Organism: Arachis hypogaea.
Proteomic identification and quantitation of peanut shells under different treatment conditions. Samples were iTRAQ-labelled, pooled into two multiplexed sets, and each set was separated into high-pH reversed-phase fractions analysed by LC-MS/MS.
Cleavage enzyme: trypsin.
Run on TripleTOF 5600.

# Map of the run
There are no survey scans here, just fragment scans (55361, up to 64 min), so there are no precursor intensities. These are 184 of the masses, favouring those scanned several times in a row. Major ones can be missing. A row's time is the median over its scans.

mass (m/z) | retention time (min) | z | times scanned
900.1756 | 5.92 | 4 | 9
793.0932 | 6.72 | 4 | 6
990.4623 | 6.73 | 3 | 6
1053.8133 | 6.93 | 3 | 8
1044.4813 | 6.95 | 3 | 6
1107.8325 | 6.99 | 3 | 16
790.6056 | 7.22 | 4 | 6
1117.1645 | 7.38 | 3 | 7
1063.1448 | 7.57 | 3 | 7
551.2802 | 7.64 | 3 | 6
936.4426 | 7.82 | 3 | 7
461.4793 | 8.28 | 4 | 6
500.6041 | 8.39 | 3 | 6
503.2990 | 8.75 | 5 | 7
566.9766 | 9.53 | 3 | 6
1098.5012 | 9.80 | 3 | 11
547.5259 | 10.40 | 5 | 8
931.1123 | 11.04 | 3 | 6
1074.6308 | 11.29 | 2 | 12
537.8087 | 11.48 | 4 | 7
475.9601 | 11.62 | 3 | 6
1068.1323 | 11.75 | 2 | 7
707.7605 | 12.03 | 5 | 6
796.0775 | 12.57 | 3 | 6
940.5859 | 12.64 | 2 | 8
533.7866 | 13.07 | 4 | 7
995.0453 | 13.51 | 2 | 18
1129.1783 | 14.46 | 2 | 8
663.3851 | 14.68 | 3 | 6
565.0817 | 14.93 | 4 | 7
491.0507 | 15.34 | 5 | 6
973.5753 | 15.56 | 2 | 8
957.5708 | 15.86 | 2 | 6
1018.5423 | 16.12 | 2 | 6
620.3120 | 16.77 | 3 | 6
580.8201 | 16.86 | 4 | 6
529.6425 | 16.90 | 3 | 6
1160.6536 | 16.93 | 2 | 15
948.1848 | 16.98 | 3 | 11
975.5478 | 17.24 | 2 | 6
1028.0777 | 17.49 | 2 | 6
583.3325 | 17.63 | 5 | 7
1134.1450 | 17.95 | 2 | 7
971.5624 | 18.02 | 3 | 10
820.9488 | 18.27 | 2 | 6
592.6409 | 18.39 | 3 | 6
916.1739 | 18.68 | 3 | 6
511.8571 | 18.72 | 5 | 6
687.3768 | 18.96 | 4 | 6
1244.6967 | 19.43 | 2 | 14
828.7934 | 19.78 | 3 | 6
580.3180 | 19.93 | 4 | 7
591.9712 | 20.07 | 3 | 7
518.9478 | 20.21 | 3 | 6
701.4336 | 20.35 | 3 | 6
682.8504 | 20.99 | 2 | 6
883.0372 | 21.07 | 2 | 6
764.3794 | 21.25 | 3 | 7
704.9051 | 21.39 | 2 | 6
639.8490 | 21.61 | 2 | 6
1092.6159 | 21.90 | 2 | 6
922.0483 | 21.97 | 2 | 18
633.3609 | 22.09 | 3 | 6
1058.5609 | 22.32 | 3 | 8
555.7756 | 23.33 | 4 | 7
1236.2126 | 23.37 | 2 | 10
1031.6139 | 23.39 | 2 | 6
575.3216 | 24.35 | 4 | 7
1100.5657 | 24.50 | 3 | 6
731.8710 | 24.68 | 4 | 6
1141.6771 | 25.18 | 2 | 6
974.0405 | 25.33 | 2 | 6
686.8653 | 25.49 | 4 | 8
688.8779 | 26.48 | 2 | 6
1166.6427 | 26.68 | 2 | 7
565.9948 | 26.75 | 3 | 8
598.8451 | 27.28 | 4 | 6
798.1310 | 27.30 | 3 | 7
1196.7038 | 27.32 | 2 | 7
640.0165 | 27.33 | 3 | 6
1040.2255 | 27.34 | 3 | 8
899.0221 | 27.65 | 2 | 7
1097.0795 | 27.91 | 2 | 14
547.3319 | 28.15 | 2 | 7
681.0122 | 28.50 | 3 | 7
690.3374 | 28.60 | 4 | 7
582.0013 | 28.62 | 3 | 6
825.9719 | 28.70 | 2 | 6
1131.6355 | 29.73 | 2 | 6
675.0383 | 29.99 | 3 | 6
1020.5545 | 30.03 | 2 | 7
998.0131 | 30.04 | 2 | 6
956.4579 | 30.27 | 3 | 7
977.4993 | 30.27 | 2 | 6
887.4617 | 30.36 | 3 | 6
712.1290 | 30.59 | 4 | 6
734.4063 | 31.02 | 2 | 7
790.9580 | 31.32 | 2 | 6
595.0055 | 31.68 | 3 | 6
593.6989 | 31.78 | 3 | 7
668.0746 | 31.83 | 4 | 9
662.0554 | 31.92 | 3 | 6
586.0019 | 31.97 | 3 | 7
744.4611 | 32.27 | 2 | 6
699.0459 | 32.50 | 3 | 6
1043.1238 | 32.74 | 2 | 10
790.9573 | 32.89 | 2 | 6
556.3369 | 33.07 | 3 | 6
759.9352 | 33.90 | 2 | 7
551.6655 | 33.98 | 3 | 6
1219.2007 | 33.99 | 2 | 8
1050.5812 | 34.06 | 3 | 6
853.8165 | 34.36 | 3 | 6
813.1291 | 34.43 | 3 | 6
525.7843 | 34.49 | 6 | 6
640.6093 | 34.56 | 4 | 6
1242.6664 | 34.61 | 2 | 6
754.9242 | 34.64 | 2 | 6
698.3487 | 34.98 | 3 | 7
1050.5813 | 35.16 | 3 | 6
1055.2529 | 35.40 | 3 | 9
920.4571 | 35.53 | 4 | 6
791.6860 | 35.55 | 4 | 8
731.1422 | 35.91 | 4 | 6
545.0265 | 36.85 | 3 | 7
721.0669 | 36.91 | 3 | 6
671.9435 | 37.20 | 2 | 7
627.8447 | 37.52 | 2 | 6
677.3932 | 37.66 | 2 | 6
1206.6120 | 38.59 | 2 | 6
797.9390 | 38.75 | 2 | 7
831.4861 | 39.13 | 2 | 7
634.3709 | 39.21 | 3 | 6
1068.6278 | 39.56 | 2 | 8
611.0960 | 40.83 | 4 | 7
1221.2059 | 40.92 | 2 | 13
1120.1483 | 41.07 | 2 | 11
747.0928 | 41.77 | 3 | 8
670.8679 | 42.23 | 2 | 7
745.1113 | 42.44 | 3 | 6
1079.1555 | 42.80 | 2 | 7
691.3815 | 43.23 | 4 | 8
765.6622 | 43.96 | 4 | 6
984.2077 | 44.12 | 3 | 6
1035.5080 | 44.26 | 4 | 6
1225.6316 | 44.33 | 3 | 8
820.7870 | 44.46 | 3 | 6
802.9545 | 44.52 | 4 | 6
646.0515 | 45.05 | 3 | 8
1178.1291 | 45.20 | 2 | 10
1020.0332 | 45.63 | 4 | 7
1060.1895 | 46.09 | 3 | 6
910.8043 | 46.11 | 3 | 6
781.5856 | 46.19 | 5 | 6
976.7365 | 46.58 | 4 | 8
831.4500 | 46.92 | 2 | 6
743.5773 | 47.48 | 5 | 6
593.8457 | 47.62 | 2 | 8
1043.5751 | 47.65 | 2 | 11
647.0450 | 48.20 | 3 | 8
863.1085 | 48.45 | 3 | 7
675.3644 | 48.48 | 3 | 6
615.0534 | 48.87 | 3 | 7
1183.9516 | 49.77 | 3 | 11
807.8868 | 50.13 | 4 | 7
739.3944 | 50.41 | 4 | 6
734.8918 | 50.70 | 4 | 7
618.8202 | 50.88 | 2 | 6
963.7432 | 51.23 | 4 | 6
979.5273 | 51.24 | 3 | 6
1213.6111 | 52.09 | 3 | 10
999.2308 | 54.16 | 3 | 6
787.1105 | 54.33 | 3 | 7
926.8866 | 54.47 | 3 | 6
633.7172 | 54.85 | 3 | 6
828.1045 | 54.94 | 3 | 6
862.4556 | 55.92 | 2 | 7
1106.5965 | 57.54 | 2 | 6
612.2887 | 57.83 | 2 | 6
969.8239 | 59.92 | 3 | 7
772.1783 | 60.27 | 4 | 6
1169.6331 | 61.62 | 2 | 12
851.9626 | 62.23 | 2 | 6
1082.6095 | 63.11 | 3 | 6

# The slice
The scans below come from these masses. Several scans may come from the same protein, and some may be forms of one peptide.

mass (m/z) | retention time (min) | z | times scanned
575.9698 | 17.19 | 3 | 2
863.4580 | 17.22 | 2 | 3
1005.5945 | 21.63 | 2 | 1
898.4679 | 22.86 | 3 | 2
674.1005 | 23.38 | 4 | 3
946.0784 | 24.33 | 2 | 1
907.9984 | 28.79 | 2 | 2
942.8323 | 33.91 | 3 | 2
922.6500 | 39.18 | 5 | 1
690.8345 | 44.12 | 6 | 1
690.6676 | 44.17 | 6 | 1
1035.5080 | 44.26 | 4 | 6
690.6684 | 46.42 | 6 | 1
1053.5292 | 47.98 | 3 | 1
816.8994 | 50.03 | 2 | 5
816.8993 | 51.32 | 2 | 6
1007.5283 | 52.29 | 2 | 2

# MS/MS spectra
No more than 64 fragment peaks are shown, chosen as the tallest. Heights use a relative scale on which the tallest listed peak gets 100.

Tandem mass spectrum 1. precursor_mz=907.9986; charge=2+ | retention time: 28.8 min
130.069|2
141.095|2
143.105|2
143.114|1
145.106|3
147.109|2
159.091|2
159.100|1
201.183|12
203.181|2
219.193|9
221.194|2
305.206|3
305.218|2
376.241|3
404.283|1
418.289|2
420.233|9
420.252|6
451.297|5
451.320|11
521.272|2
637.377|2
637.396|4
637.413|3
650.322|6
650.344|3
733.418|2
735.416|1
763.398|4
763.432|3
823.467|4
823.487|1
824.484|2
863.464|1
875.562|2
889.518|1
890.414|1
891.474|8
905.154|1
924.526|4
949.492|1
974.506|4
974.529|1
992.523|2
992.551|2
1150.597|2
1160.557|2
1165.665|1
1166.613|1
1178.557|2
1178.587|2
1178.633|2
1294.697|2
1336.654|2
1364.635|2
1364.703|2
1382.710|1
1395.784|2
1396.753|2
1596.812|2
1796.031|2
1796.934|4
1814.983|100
Peptide call: (itraq8)-DTELQTWWK(itraq8)
Certainty: 0.99
From: a variant or close relative of Lipoxygenase (DS421_19g647410, A0A6B9V5K7)
Fragment annotation: 159.091 imm(W), 420.233 b1, 451.320 y1, 637.396 y2, 650.322 b3, 823.467 y3, 891.474 b5, 924.526 y4, 974.506 b6-H2O, 992.523 b6, 1150.597 a7, 1165.665 y6, 1178.587 b7, 1294.697 y7, 1364.703 b8, 1395.784 y8, 1814.983 parent

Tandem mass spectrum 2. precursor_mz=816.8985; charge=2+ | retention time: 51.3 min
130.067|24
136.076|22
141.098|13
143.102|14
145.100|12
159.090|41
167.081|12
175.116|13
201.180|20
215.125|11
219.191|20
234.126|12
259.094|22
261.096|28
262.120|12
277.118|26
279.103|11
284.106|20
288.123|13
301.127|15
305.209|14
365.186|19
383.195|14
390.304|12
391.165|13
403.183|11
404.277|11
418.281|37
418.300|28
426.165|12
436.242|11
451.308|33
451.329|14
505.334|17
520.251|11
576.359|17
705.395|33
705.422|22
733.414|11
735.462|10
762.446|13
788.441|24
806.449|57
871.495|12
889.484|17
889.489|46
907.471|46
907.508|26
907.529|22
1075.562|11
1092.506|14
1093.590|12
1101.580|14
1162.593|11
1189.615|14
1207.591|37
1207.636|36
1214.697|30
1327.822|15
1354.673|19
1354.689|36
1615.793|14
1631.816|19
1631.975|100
Peptide call: (itraq8)-LSAETTWNFEM
Certainty: 0.99
From: Uncharacterized protein (Ahy_B06g086102, A0A444YWP8)
Fragment annotation: 159.090 imm(W), 279.103 y2, 288.123 internal SAE, 390.304 a1, 391.165 internal NFE, 403.183 internal AETT, 418.300 b1, 426.165 y3, 505.334 b2, 576.359 b3, 705.395 b4, 788.441 b5-H2O, 806.449 b5, 889.489 b6-H2O, 907.508 b6, 1075.562 b7-H2O, 1093.590 b7, 1189.615 b8-H2O, 1207.636 b8, 1354.689 b9

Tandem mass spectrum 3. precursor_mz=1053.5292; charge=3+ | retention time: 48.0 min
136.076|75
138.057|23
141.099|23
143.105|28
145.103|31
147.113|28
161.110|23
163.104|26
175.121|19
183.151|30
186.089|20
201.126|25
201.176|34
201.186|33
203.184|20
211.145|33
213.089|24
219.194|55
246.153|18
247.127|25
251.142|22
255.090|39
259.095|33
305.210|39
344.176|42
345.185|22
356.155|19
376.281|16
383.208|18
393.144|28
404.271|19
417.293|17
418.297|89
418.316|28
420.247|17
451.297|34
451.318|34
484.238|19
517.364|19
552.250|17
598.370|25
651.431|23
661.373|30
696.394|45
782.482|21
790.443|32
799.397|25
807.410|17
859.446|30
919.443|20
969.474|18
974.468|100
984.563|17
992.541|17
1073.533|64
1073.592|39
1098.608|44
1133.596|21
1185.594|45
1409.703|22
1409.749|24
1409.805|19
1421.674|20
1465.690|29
Peptide call: (itraq8)-IYDYDVYNDLGNPDVDNSLARPVLGG
Certainty: 0.90
From: a variant or close relative of Lipoxygenase (DS421_19g647410, A0A6B9V5K7)
Fragment annotation: 136.076 imm(Y), 393.144 internal YND, 418.297 b1, 598.370 y6, 696.394 b3, 782.482 y8, 859.446 b4, 974.468 b5, 1073.533 b6, 1098.608 y11, 1409.749 y14, 1465.690 b9

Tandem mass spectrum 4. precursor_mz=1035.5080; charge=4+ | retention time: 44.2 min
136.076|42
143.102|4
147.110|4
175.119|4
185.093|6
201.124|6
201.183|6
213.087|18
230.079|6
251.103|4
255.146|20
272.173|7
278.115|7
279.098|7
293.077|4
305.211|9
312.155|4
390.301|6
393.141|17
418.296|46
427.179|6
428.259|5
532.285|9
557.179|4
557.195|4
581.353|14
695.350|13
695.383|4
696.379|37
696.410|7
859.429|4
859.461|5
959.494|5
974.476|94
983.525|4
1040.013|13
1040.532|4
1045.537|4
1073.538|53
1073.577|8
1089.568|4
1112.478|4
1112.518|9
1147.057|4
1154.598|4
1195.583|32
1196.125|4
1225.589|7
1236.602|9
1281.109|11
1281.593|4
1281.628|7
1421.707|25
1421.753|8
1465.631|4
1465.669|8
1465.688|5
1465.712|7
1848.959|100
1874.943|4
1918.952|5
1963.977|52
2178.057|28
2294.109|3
Relative to scan 3, the neutral mass is about 980.44 Da heavier. Shared peaks include scan 3's b1, b3, b4, b5, b6 and b9.
Peptide call: (itraq8)-IYDYDVYNDLGNPDVDN(deam)SLARPVLGGSSEYPYPR
Certainty: 0.95
From: a variant or close relative of Lipoxygenase (DS421_19g647410, A0A6B9V5K7)
Fragment annotation: 136.076 imm(Y), 175.119 y1, 185.093 internal PD-CO, 201.124 internal SL, 213.087 internal PD, 230.079 internal ND, 251.103 internal YD-CO, 255.146 y2-NH3, 272.173 y2, 278.115 internal YN, 279.098 internal YD, 305.211 whole tag, 312.155 internal PDV, 390.301 a1, 393.141 internal YND, 418.296 b1, 427.179 internal PDVD, 428.259 internal SLAR, 532.285 y4, 581.353 b2, 695.350 y5, 696.379 b3, 859.461 b4, 974.476 b5, 1040.013 y19(2+), 1073.538 b6, 1112.518 y10, 1147.057 y21(2+), 1195.583 y22(2+), 1225.589 y11, 1236.602 b7, 1281.109 y24(2+), 1421.707 y13, 1465.688 b9, 1848.959 y17, 1963.977 y18, 2178.057 y20

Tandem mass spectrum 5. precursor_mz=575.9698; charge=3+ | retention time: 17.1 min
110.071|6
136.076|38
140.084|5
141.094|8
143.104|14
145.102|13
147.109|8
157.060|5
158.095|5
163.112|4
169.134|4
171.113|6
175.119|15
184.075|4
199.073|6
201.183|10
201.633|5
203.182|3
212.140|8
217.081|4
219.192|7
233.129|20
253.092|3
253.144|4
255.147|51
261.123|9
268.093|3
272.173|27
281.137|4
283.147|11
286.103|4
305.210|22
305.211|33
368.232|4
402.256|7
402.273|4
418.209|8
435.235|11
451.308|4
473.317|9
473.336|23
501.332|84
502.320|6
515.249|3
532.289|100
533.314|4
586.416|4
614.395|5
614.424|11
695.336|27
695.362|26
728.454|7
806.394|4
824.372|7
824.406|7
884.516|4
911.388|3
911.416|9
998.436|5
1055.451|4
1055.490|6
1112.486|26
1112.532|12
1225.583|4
Against scan 4, this peptide measures about 2413.12 Da lighter. Shared peaks include that scan's y1, y2, y4, y5 and y11.
Peptide call: (itraq8)-PVLGGSSEYPYPR
Certainty: 0.99
From: a variant or close relative of Lipoxygenase (DS421_19g647410, A0A6B9V5K7)
Fragment annotation: 136.076 imm(Y), 158.095 y1-NH3, 171.113 internal LG, 175.119 y1, 199.073 internal SE-H2O, 217.081 internal SE, 233.129 internal YP-CO, 255.147 y2-NH3, 261.123 internal YP, 272.173 y2, 305.211 whole tag, 402.273 b1, 418.209 y3-NH3, 435.235 y3, 473.336 a2, 501.332 b2, 532.289 y4, 586.416 a3, 614.424 b3, 695.362 y5, 728.454 b5, 806.394 y6-H2O, 824.406 y6, 884.516 b7-H2O, 911.416 y7, 1055.490 y9, 1112.486 y10, 1225.583 y11

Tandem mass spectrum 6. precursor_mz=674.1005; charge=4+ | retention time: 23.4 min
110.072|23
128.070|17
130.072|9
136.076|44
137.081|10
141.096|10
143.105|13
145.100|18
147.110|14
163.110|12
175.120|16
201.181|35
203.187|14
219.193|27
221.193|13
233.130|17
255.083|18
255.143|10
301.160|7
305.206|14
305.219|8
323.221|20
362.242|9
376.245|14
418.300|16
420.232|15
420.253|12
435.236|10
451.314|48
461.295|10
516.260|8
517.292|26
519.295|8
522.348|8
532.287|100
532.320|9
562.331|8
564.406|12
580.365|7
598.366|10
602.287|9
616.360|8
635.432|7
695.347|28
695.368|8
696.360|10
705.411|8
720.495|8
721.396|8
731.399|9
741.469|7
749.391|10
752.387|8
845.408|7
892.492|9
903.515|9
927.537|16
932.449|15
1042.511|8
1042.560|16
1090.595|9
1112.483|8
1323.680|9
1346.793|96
Against scan 5, this peptide measures about 967.49 Da heavier. Recurring here: scan 5's y1, y3, y4, y5 and y10.
Peptide call: (itraq8)-PDVDNSLARPVLGGSSEYPYPR
Certainty: 0.90
From: a variant or close relative of Lipoxygenase (DS421_19g647410, A0A6B9V5K7)
Fragment annotation: 136.076 imm(Y), 137.081 imm(Y) 13C, 175.120 y1, 255.143 y2-NH3, 435.236 y3, 517.292 b2, 532.287 y4, 616.360 b3, 695.347 y5, 731.399 b4, 932.449 b6, 1112.483 y10

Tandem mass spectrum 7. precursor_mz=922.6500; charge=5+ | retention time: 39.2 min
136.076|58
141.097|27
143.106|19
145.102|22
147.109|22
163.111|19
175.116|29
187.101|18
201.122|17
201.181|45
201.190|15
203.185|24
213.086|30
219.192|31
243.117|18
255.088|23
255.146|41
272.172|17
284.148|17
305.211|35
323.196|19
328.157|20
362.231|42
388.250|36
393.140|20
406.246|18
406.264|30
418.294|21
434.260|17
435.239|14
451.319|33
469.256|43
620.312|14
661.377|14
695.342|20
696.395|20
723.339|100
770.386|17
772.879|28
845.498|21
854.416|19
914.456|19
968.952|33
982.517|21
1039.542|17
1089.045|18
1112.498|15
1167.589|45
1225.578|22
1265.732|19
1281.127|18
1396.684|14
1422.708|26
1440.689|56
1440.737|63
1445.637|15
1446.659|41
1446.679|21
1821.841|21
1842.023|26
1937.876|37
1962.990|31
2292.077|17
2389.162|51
Relative to scan 6, the neutral mass is about 1915.84 Da heavier. Shared peaks include scan 6's y1, y3, y5 and y10.
Peptide call: (itraq8)-EADRIYDYDVYNDLGNPDVDNSLARPVLGGSSEYPYPR
Certainty: 0.90
From: a variant or close relative of Lipoxygenase (DS421_19g647410, A0A6B9V5K7)
Fragment annotation: 136.076 imm(Y), 175.116 y1, 255.146 y2-NH3, 272.172 y2, 305.211 whole tag, 393.140 internal YND, 406.264 a1, 434.260 b1, 435.239 y3, 620.312 b3, 695.342 y5, 723.339 b9(2+), 772.879 b10(2+), 854.416 b11(2+), 968.952 b13(2+), 1089.045 y20(2+), 1112.498 y10, 1167.589 b7, 1225.578 y11, 1446.679 b36(3+), 1821.841 b12, 1962.990 y18, 2389.162 y22

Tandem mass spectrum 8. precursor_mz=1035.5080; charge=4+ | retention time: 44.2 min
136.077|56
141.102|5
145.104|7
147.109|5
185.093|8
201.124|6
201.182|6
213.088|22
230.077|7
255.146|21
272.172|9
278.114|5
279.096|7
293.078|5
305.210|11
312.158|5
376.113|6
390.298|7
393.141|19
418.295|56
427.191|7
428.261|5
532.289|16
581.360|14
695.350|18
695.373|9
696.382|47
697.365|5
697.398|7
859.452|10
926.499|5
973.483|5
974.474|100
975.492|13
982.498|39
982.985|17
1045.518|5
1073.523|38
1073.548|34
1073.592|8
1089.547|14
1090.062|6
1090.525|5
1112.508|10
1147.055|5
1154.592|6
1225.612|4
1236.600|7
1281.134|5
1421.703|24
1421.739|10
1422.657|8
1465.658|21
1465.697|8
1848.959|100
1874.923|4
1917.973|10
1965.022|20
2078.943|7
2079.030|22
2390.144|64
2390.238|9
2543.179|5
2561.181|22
The same precursor as scan 4 and at about the same time. Shared peaks include that scan's y2, y4, y5, y10, y13, y17, y21(2+) and y24(2+).
Peptide call: (itraq8)-IYDYDVYNDLGNPDVDN(deam)SLARPVLGGSSEYPYPR
Certainty: 0.95
From: a variant or close relative of Lipoxygenase (DS421_19g647410, A0A6B9V5K7)
Fragment annotation: 136.077 imm(Y), 185.093 internal PD-CO, 201.124 internal SL, 213.088 internal PD, 230.077 internal ND, 255.146 y2-NH3, 272.172 y2, 278.114 internal YN, 279.096 internal YD, 305.210 whole tag, 390.298 a1, 393.141 internal YND, 418.295 b1, 428.261 internal SLAR, 532.289 y4, 581.360 b2, 695.350 y5, 696.382 b3, 859.452 b4, 973.483 y18-H2O(2+), 974.474 b5, 982.498 y18(2+), 1073.548 b6, 1089.547 y20(2+), 1112.508 y10, 1147.055 y21(2+), 1236.600 b7, 1281.134 y24(2+), 1421.703 y13, 1465.697 b9, 1848.959 y17, 2079.030 y19, 2390.144 y22, 2543.179 y24-H2O, 2561.181 y24

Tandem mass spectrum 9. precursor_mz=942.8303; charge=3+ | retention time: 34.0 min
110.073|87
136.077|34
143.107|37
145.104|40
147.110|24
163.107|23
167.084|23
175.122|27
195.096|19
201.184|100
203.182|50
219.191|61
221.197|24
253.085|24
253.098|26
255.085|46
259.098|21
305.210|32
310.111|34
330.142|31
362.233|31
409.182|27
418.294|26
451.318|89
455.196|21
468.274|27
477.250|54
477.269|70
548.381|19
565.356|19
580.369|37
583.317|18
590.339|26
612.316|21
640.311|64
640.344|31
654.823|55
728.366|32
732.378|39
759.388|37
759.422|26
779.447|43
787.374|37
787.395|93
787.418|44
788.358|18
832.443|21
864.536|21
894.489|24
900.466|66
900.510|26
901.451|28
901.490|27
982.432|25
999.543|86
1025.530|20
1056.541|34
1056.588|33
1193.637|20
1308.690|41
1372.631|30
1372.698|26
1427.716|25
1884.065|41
Peptide call: no confident match

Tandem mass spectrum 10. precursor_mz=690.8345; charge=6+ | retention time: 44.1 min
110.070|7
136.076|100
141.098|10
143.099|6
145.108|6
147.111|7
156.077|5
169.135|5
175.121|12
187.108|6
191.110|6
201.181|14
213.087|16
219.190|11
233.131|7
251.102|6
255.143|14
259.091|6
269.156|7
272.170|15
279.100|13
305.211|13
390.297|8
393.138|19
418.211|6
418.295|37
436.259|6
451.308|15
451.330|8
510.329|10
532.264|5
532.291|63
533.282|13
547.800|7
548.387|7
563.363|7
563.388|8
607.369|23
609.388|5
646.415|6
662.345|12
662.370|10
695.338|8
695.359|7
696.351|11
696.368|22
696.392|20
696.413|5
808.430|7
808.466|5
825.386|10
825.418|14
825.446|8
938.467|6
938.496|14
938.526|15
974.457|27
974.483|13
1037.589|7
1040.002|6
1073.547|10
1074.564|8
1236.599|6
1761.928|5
Peptide call: (itraq8)-IYDYDVYNDLGNPDVDN(deam)SLARPVLGGSSEYPYPR with an M+1 precursor
Certainty: 0.40
Next best: (itraq8)-IYDYDVYNDLGN(deam)PDVDNSLARPVLGGSSEYPYPR with an M+1 precursor - 0.15; (itraq8)-IYDYDVYN(deam)DLGNPDVDN(deam)SLARPVLGGSSEYPYPR - 0.10; (itraq8)-IYDYDVYNDLGN(deam)PDVDN(deam)SLARPVLGGSSEYPYPR - 0.10
From: a variant or close relative of Lipoxygenase (DS421_19g647410, A0A6B9V5K7), if the peptide is right
Fragment annotation (first sequence): 136.076 imm(Y), 175.121 y1, 213.087 internal PD, 251.102 internal YD-CO, 255.143 y2-NH3, 272.170 y2, 279.100 internal YD, 305.211 whole tag, 390.297 a1, 393.138 internal YND, 418.211 y3-NH3, 418.295 b1, 532.291 y4, 695.359 y5, 696.368 y5 13C, 696.392 b3, 974.483 b5, 1040.002 y19(2+), 1073.547 b6, 1236.599 b7, 1761.928 y16

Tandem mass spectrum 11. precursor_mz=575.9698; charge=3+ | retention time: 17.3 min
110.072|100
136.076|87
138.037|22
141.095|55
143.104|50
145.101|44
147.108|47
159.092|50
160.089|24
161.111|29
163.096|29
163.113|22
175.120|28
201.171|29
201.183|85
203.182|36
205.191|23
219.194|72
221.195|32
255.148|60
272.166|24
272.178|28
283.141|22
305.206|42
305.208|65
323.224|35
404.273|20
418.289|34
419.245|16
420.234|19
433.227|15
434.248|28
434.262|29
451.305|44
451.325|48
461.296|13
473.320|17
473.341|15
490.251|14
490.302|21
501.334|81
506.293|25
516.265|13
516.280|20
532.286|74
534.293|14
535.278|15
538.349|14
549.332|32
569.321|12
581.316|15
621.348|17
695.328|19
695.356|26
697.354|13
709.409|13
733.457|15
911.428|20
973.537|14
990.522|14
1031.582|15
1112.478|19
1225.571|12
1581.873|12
The same precursor as scan 5 and at about the same time. The peaks in common include that scan's b2, y1, y4, y5, y7 and y11.
Peptide call: (itraq8)-PVLGGSSEYPYPR
Certainty: 0.65
From: a variant or close relative of Lipoxygenase (DS421_19g647410, A0A6B9V5K7), if the peptide is right
Fragment annotation: 136.076 imm(Y), 175.120 y1, 255.148 y2-NH3, 473.341 a2, 501.334 b2, 532.286 y4, 695.356 y5, 911.428 y7, 1031.582 b8, 1225.571 y11

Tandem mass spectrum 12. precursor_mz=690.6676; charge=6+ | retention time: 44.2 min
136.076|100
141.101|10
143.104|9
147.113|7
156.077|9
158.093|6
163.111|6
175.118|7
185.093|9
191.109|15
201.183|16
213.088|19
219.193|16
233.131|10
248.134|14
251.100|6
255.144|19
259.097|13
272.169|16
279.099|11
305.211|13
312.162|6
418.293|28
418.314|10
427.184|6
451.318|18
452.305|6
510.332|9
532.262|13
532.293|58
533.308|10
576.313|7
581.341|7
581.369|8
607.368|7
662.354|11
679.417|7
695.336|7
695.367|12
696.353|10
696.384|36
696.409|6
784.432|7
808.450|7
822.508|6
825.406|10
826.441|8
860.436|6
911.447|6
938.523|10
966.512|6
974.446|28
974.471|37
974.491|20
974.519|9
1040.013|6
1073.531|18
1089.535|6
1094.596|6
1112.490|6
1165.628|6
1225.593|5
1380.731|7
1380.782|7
Peptide call: (itraq8)-IYDYDVYNDLGNPDVDN(deam)SLARPVLGGSSEYPYPR
Certainty: 0.35
From: a variant or close relative of Lipoxygenase (DS421_19g647410, A0A6B9V5K7), if the peptide is right
Fragment annotation: 136.076 imm(Y), 158.093 y1-NH3, 175.118 y1, 185.093 internal PD-CO, 213.088 internal PD, 255.144 y2-NH3, 272.169 y2, 305.211 whole tag, 418.293 b1, 427.184 internal PDVD, 532.293 y4, 581.369 b2, 695.336 y5, 696.384 b3, 974.471 b5, 1040.013 y19(2+), 1073.531 b6, 1089.535 y20(2+), 1112.490 y10, 1225.593 y11

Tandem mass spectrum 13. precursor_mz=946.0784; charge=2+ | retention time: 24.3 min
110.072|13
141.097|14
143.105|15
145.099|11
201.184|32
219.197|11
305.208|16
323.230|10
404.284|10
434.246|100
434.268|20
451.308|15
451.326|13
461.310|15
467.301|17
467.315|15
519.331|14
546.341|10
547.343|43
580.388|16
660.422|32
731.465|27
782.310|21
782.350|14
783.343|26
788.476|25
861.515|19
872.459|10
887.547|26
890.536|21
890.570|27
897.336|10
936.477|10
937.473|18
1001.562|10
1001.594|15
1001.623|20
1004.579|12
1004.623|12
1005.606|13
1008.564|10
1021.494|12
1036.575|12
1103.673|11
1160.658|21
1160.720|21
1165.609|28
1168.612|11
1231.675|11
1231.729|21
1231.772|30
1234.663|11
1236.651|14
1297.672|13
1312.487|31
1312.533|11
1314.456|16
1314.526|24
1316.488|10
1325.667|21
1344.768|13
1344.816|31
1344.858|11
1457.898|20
Peptide call: (itraq8)-EIIAGVNP(ox)NVIK(itraq8)
Certainty: 0.55
From: a variant or close relative of Lipoxygenase (DS421_19g647410, A0A6B9V5K7), if the peptide is right
Fragment annotation: 451.326 y1, 547.343 b2, 660.422 b3, 731.465 b4, 788.476 b5, 887.547 b6, 890.570 y5, 1001.594 b7, 1004.623 y6, 1103.673 y7, 1231.729 y9, 1344.816 y10, 1457.898 y11

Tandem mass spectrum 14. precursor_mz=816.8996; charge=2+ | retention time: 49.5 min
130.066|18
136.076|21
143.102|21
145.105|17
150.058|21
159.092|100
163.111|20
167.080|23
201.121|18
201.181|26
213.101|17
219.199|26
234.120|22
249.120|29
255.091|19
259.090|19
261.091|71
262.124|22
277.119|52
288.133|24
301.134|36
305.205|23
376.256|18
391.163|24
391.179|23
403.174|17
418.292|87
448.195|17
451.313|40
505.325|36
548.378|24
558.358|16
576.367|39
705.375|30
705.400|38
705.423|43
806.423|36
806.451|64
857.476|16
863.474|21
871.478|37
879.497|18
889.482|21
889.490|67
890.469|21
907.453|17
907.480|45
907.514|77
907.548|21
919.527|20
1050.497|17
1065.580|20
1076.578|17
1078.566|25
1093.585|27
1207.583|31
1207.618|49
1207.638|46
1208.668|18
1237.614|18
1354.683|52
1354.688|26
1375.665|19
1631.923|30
Same precursor as scan 2, but 2 min earlier. The peaks in common include scan 2's b2, b3, b4, b5, b6, b7, b8 and b9.
Peptide call: (itraq8)-LSAETTWNFEM
Certainty: 0.99
From: Uncharacterized protein (Ahy_B06g086102, A0A444YWP8)
Fragment annotation: 150.058 y1, 159.092 imm(W), 261.091 y2-H2O, 418.292 b1, 448.195 internal WNF, 505.325 b2, 548.378 a3, 558.358 b3-H2O, 576.367 b3, 705.400 b4, 806.451 b5, 889.490 b6-H2O, 907.514 b6, 1065.580 a7, 1093.585 b7, 1207.618 b8, 1354.688 b9

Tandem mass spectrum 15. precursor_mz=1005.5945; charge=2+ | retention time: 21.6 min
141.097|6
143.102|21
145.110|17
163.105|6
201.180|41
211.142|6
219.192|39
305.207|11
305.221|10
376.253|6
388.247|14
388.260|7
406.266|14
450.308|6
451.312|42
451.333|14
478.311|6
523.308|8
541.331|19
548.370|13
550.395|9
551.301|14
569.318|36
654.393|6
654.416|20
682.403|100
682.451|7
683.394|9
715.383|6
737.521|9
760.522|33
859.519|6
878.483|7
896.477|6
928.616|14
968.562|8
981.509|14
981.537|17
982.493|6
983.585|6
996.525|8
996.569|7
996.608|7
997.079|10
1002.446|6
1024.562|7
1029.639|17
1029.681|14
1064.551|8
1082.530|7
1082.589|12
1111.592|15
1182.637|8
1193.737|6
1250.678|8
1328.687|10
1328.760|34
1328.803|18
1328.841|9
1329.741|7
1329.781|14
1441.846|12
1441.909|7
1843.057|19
Peptide call: (itraq8)-TYLPSDTPAPLVK(itraq8)
Certainty: 0.99
From: a variant or close relative of Lipoxygenase (DS421_19g647410, A0A6B9V5K7)
Fragment annotation: 211.142 internal LP, 406.266 b1, 451.312 y1, 541.331 a2, 550.395 y2, 569.318 b2, 654.416 a3, 682.403 b3, 760.522 y4, 928.616 y6, 981.509 b6, 996.569 parent-H2O(2+), 997.079 parent-NH3(2+), 1029.681 y7, 1064.551 b7-H2O, 1250.678 b9, 1328.760 y10, 1441.846 y11

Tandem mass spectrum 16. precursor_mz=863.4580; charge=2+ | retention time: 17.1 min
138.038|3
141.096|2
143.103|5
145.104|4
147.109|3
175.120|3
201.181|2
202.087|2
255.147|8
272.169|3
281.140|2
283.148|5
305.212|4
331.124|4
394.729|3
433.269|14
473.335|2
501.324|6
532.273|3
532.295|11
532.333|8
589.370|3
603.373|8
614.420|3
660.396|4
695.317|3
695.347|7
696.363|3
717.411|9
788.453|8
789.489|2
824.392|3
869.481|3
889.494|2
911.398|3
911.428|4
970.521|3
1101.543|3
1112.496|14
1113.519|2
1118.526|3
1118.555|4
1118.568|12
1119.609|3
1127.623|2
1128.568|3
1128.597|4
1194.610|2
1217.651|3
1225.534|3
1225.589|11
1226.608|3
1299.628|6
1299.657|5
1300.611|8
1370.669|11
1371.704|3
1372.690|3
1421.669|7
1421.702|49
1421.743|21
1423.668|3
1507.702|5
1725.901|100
Same neutral mass as scan 5, in a different charge state and at about the same time. Shared peaks include that scan's y1, y2, y4, y5, y6, y7, y10 and y11.
Peptide call: (itraq8)-PVLGGSSEYPYPR
Certainty: 0.99
From: a variant or close relative of Lipoxygenase (DS421_19g647410, A0A6B9V5K7)
Fragment annotation: 175.120 y1, 255.147 y2-NH3, 272.169 y2, 305.212 whole tag, 473.335 a2, 501.324 b2, 532.295 y4, 614.420 b3, 695.347 y5, 824.392 y6, 911.428 y7, 1112.496 y10, 1194.610 b9, 1225.589 y11, 1725.901 parent

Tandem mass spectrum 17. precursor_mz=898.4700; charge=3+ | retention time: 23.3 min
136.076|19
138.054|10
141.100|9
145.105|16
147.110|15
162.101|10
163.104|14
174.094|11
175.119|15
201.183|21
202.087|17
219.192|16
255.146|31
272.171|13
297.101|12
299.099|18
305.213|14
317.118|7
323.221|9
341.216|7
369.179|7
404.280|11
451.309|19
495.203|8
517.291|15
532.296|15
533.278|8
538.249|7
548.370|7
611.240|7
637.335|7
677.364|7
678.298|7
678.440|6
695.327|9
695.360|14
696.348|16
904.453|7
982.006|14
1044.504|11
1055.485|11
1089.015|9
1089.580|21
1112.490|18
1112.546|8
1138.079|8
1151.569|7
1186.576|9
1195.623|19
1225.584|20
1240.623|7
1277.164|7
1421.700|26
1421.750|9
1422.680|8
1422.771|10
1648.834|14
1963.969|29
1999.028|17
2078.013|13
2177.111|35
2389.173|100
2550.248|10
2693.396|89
Same neutral mass as scan 6, at another charge and at about the same time. Recurring here: scan 6's b2, y1, y4, y5 and y10.
Peptide call: (itraq8)-PDVDNSLARPVLGGSSEYPYPR
Certainty: 0.99
From: a variant or close relative of Lipoxygenase (DS421_19g647410, A0A6B9V5K7)
Fragment annotation: 136.076 imm(Y), 175.119 y1, 255.146 y2-NH3, 272.171 y2, 305.213 whole tag, 517.291 b2, 532.296 y4, 695.360 y5, 982.006 y18(2+), 1055.485 y9, 1112.490 y10, 1225.584 y11, 1421.700 y13, 1648.834 y15, 1999.028 b17, 2078.013 y19, 2177.111 y20, 2693.396 parent

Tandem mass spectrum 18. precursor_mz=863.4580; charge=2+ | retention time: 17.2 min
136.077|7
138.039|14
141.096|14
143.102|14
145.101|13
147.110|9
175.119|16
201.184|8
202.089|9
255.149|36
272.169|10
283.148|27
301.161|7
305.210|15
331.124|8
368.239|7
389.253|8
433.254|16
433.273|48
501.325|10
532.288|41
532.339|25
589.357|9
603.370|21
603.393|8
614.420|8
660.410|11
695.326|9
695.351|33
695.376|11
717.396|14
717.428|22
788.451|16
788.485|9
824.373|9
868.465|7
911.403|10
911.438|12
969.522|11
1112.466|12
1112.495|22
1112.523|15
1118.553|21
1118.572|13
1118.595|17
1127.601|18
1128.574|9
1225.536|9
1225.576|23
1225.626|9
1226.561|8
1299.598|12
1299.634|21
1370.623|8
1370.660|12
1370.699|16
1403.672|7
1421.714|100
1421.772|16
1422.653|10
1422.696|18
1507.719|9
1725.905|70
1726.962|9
The same precursor as scan 16 and at about the same time. Shared peaks include that scan's b3, y1, y2, y4, y5, y7, y10 and y11.
Peptide call: (itraq8)-PVLGGSSEYPYPR
Certainty: 0.99
From: a variant or close relative of Lipoxygenase (DS421_19g647410, A0A6B9V5K7)
Fragment annotation: 136.077 imm(Y), 175.119 y1, 255.149 y2-NH3, 272.169 y2, 501.325 b2, 532.288 y4, 614.420 b3, 695.351 y5, 911.438 y7, 1112.495 y10, 1225.576 y11, 1725.905 parent

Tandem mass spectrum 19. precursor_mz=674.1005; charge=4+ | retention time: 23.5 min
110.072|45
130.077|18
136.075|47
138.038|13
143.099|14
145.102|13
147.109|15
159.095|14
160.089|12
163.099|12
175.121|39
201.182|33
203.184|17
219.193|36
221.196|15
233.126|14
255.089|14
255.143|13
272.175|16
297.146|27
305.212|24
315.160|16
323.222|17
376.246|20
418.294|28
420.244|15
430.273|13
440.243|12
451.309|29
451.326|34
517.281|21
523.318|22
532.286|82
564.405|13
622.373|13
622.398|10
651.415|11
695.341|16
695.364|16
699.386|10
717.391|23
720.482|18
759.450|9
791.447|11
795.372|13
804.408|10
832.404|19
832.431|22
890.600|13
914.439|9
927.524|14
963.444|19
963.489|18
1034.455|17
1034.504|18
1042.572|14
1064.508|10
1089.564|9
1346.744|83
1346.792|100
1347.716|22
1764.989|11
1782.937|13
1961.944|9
Same precursor as scan 6 and at about the same time. Shared peaks include that scan's y1, y4 and y5.
Peptide call: (itraq8)-PDVDNSLARPVLGGSSEYPYPR
Certainty: 0.85
From: a variant or close relative of Lipoxygenase (DS421_19g647410, A0A6B9V5K7)
Fragment annotation: 136.075 imm(Y), 175.121 y1, 255.143 y2-NH3, 272.175 y2, 305.212 whole tag, 532.286 y4, 695.341 y5, 791.447 b12(2+), 914.439 b6-H2O, 1764.989 b15-H2O, 1782.937 b15

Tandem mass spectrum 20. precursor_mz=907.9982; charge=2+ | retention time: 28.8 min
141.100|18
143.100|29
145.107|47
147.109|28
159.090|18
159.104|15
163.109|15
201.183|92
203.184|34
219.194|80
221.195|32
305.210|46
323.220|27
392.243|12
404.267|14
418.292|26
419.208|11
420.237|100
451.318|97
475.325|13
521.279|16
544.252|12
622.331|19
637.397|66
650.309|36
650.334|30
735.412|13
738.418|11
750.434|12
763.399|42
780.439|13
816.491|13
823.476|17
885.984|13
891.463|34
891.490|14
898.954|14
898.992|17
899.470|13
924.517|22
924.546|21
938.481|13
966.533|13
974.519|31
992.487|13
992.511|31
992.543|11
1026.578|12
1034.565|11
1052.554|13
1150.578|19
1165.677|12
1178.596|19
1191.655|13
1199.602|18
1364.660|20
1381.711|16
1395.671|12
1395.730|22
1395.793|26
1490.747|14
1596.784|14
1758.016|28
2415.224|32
Same precursor as scan 1 and at about the same time. The peaks in common include scan 1's b5, b6, b7, y1, y2, y3, y4 and y6.
Peptide call: (itraq8)-DTELQTWWK(itraq8)
Certainty: 0.99
From: a variant or close relative of Lipoxygenase (DS421_19g647410, A0A6B9V5K7)
Fragment annotation: 159.090 imm(W), 305.210 whole tag, 392.243 a1, 420.237 b1, 451.318 y1, 521.279 b2, 622.331 a3, 637.397 y2, 650.334 b3, 735.412 a4, 763.399 b4, 823.476 y3, 891.463 b5, 898.992 parent-H2O(2+), 899.470 parent-NH3(2+), 924.517 y4, 974.519 b6-H2O, 992.511 b6, 1034.565 y5-H2O, 1165.677 y6, 1178.596 b7, 1364.660 b8, 1395.730 y8

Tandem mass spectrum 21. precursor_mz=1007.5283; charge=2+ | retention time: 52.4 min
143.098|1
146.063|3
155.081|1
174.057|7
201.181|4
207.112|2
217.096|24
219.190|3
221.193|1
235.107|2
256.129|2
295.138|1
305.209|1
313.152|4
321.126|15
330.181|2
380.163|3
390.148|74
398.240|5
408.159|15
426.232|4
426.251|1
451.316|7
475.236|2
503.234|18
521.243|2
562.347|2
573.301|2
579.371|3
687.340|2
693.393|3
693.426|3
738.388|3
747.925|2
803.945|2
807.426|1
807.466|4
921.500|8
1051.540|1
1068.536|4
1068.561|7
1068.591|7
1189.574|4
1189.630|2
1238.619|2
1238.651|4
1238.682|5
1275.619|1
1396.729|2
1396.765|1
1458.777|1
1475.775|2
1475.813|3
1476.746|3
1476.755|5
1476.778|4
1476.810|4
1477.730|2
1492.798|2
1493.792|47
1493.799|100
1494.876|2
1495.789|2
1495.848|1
Peptide call: (ac)-MFSIPGTGIFNNNQK(itraq8)
Certainty: 0.99
From: a variant or close relative of Lipoxygenase (DS421_19g647410, A0A6B9V5K7)
Fragment annotation: 146.063 a1, 155.081 internal PG, 174.057 b1, 207.112 internal FS-CO, 217.096 internal FS-H2O, 235.107 internal FS, 256.129 internal PGT, 313.152 internal PGTG, 321.126 b2, 380.163 a3, 390.148 b3-H2O, 408.159 b3, 426.232 internal PGTGI, 451.316 y1, 503.234 b4-H2O, 521.243 b4, 562.347 y2-NH3, 573.301 internal PGTGIF, 579.371 y2, 693.426 y3, 738.388 y11-H2O(2+), 803.945 y12(2+), 807.466 y4, 921.500 y5, 1051.540 y6-NH3, 1068.561 y6, 1189.574 b11-H2O, 1238.682 y8, 1396.765 y10, 1475.775 y11-H2O, 1476.778 y11-NH3, 1493.799 y11

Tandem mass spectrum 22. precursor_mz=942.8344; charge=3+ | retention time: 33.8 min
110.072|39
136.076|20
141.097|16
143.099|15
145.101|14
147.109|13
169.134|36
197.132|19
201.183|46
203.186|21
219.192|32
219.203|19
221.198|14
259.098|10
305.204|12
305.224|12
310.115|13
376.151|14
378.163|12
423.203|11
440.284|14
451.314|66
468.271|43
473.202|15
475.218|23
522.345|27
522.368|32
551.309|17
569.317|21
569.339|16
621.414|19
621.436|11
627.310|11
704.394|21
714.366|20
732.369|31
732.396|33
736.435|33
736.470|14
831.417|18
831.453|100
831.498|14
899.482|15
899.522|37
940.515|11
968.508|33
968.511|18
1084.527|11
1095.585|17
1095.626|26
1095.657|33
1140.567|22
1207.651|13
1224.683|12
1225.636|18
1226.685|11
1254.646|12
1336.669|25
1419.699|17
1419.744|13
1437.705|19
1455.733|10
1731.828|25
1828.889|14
Peptide call: (itraq8)-YTYVHN(deam)GLTTFEPVYDVAK(itraq8)
Certainty: 0.95
From: Uncharacterized protein (Ahy_B06g086102, A0A444YWP8)
Fragment annotation: 110.072 imm(H), 136.076 imm(Y), 310.115 internal HN(deam)G, 378.163 internal TFE, 440.284 a1, 451.314 y1, 468.271 b1, 475.218 internal TFEP, 522.345 y2, 551.309 b2-H2O, 569.317 b2, 621.414 y3, 704.394 a3, 714.366 b3-H2O, 732.396 b3, 736.435 y4, 831.453 b4, 899.522 y5, 940.515 a5, 968.511 b5, 1095.626 y7, 1140.567 b7, 1207.651 y8-NH3, 1224.683 y8, 1336.669 b9-H2O, 1437.705 b10-H2O, 1455.733 b10, 1731.828 b12, 1828.889 b13

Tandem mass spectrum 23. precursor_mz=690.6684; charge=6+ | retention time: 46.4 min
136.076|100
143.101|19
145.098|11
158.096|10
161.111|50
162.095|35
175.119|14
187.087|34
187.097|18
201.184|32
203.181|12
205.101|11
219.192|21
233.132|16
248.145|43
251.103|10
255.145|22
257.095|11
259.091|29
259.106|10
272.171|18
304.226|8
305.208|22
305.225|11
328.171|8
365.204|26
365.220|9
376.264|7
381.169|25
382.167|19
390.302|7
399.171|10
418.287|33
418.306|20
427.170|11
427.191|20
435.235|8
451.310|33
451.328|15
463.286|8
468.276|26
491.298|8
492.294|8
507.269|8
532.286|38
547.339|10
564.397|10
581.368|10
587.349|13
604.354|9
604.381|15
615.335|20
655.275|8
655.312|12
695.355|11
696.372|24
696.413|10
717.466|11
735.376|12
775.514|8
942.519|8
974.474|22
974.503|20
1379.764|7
Peptide call: (itraq8)-IYDYDVYNDLGNPDVDNSLARPVLGGSSEYPYPR with an M+1 precursor
Certainty: 0.25
Next best: (itraq8)-IYDYDVYN(deam)DLGNPDVDNSLARPVLGGSSEYPYPR - 0.15; (itraq8)-IYDYDVYNDLGNPDVDN(deam)SLARPVLGGSSEYPYPR - 0.10; (itraq8)-IYDYDVYNDLGN(deam)PDVDNSLARPVLGGSSEYPYPR - 0.10
From: a variant or close relative of Lipoxygenase (DS421_19g647410, A0A6B9V5K7), if the peptide is right
Fragment annotation (first sequence): 136.076 imm(Y), 175.119 y1, 255.145 y2-NH3, 272.171 y2, 390.302 a1, 435.235 y3, 532.286 y4, 581.368 b2, 695.355 y5, 974.474 b5

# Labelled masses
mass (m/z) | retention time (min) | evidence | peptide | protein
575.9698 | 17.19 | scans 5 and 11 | (itraq8)-PVLGGSSEYPYPR | a variant or close relative of Lipoxygenase (A0A6B9V5K7)
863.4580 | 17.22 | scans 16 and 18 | (itraq8)-PVLGGSSEYPYPR | a variant or close relative of Lipoxygenase (A0A6B9V5K7)
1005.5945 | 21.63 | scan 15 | (itraq8)-TYLPSDTPAPLVK(itraq8) | a variant or close relative of Lipoxygenase (A0A6B9V5K7)
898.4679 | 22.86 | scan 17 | (itraq8)-PDVDNSLARPVLGGSSEYPYPR | a variant or close relative of Lipoxygenase (A0A6B9V5K7)
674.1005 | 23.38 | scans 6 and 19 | (itraq8)-PDVDNSLARPVLGGSSEYPYPR | a variant or close relative of Lipoxygenase (A0A6B9V5K7)
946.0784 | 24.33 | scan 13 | (itraq8)-EIIAGVNP(ox)NVIK(itraq8) (uncertain) | a variant or close relative of Lipoxygenase (A0A6B9V5K7), if the peptide is right
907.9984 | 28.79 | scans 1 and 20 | (itraq8)-DTELQTWWK(itraq8) | a variant or close relative of Lipoxygenase (A0A6B9V5K7)
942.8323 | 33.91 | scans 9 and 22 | (itraq8)-YTYVHN(deam)GLTTFEPVYDVAK(itraq8) | Uncharacterized protein (A0A444YWP8)
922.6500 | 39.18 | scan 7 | (itraq8)-EADRIYDYDVYNDLGNPDVDNSLARPVLGGSSEYPYPR | a variant or close relative of Lipoxygenase (A0A6B9V5K7)
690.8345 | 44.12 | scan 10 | (itraq8)-IYDYDVYNDLGNPDVDN(deam)SLARPVLGGSSEYPYPR with an M+1 precursor (only a guess) | a variant or close relative of Lipoxygenase (A0A6B9V5K7), if the peptide is right
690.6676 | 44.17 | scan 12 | (itraq8)-IYDYDVYNDLGNPDVDN(deam)SLARPVLGGSSEYPYPR (only a guess) | a variant or close relative of Lipoxygenase (A0A6B9V5K7), if the peptide is right
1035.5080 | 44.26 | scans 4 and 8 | (itraq8)-IYDYDVYNDLGNPDVDN(deam)SLARPVLGGSSEYPYPR | a variant or close relative of Lipoxygenase (A0A6B9V5K7)
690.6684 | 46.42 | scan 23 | (itraq8)-IYDYDVYNDLGNPDVDNSLARPVLGGSSEYPYPR with an M+1 precursor (only a guess) | a variant or close relative of Lipoxygenase (A0A6B9V5K7), if the peptide is right
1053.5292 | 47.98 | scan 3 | (itraq8)-IYDYDVYNDLGNPDVDNSLARPVLGG | a variant or close relative of Lipoxygenase (A0A6B9V5K7)
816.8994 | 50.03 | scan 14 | (itraq8)-LSAETTWNFEM | Uncharacterized protein (A0A444YWP8)
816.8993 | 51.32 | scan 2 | (itraq8)-LSAETTWNFEM | Uncharacterized protein (A0A444YWP8)
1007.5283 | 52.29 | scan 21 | (ac)-MFSIPGTGIFNNNQK(itraq8) | a variant or close relative of Lipoxygenase (A0A6B9V5K7)

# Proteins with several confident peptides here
- Scans 1, 3, 4, 5, 6, 7, 8, 15, 16, 17, 18, 19, 20 and 21: 8 peptides of Lipoxygenase (DS421_19g647410, A0A6B9V5K7) or of its close relatives. Scans 10, 11, 12, 13 and 23 may belong here too.
- Scans 2, 14 and 22: 2 peptides of Uncharacterized protein (Ahy_B06g086102, A0A444YWP8). These scans cover residues 127-145 and 204-214 of its 214 residues.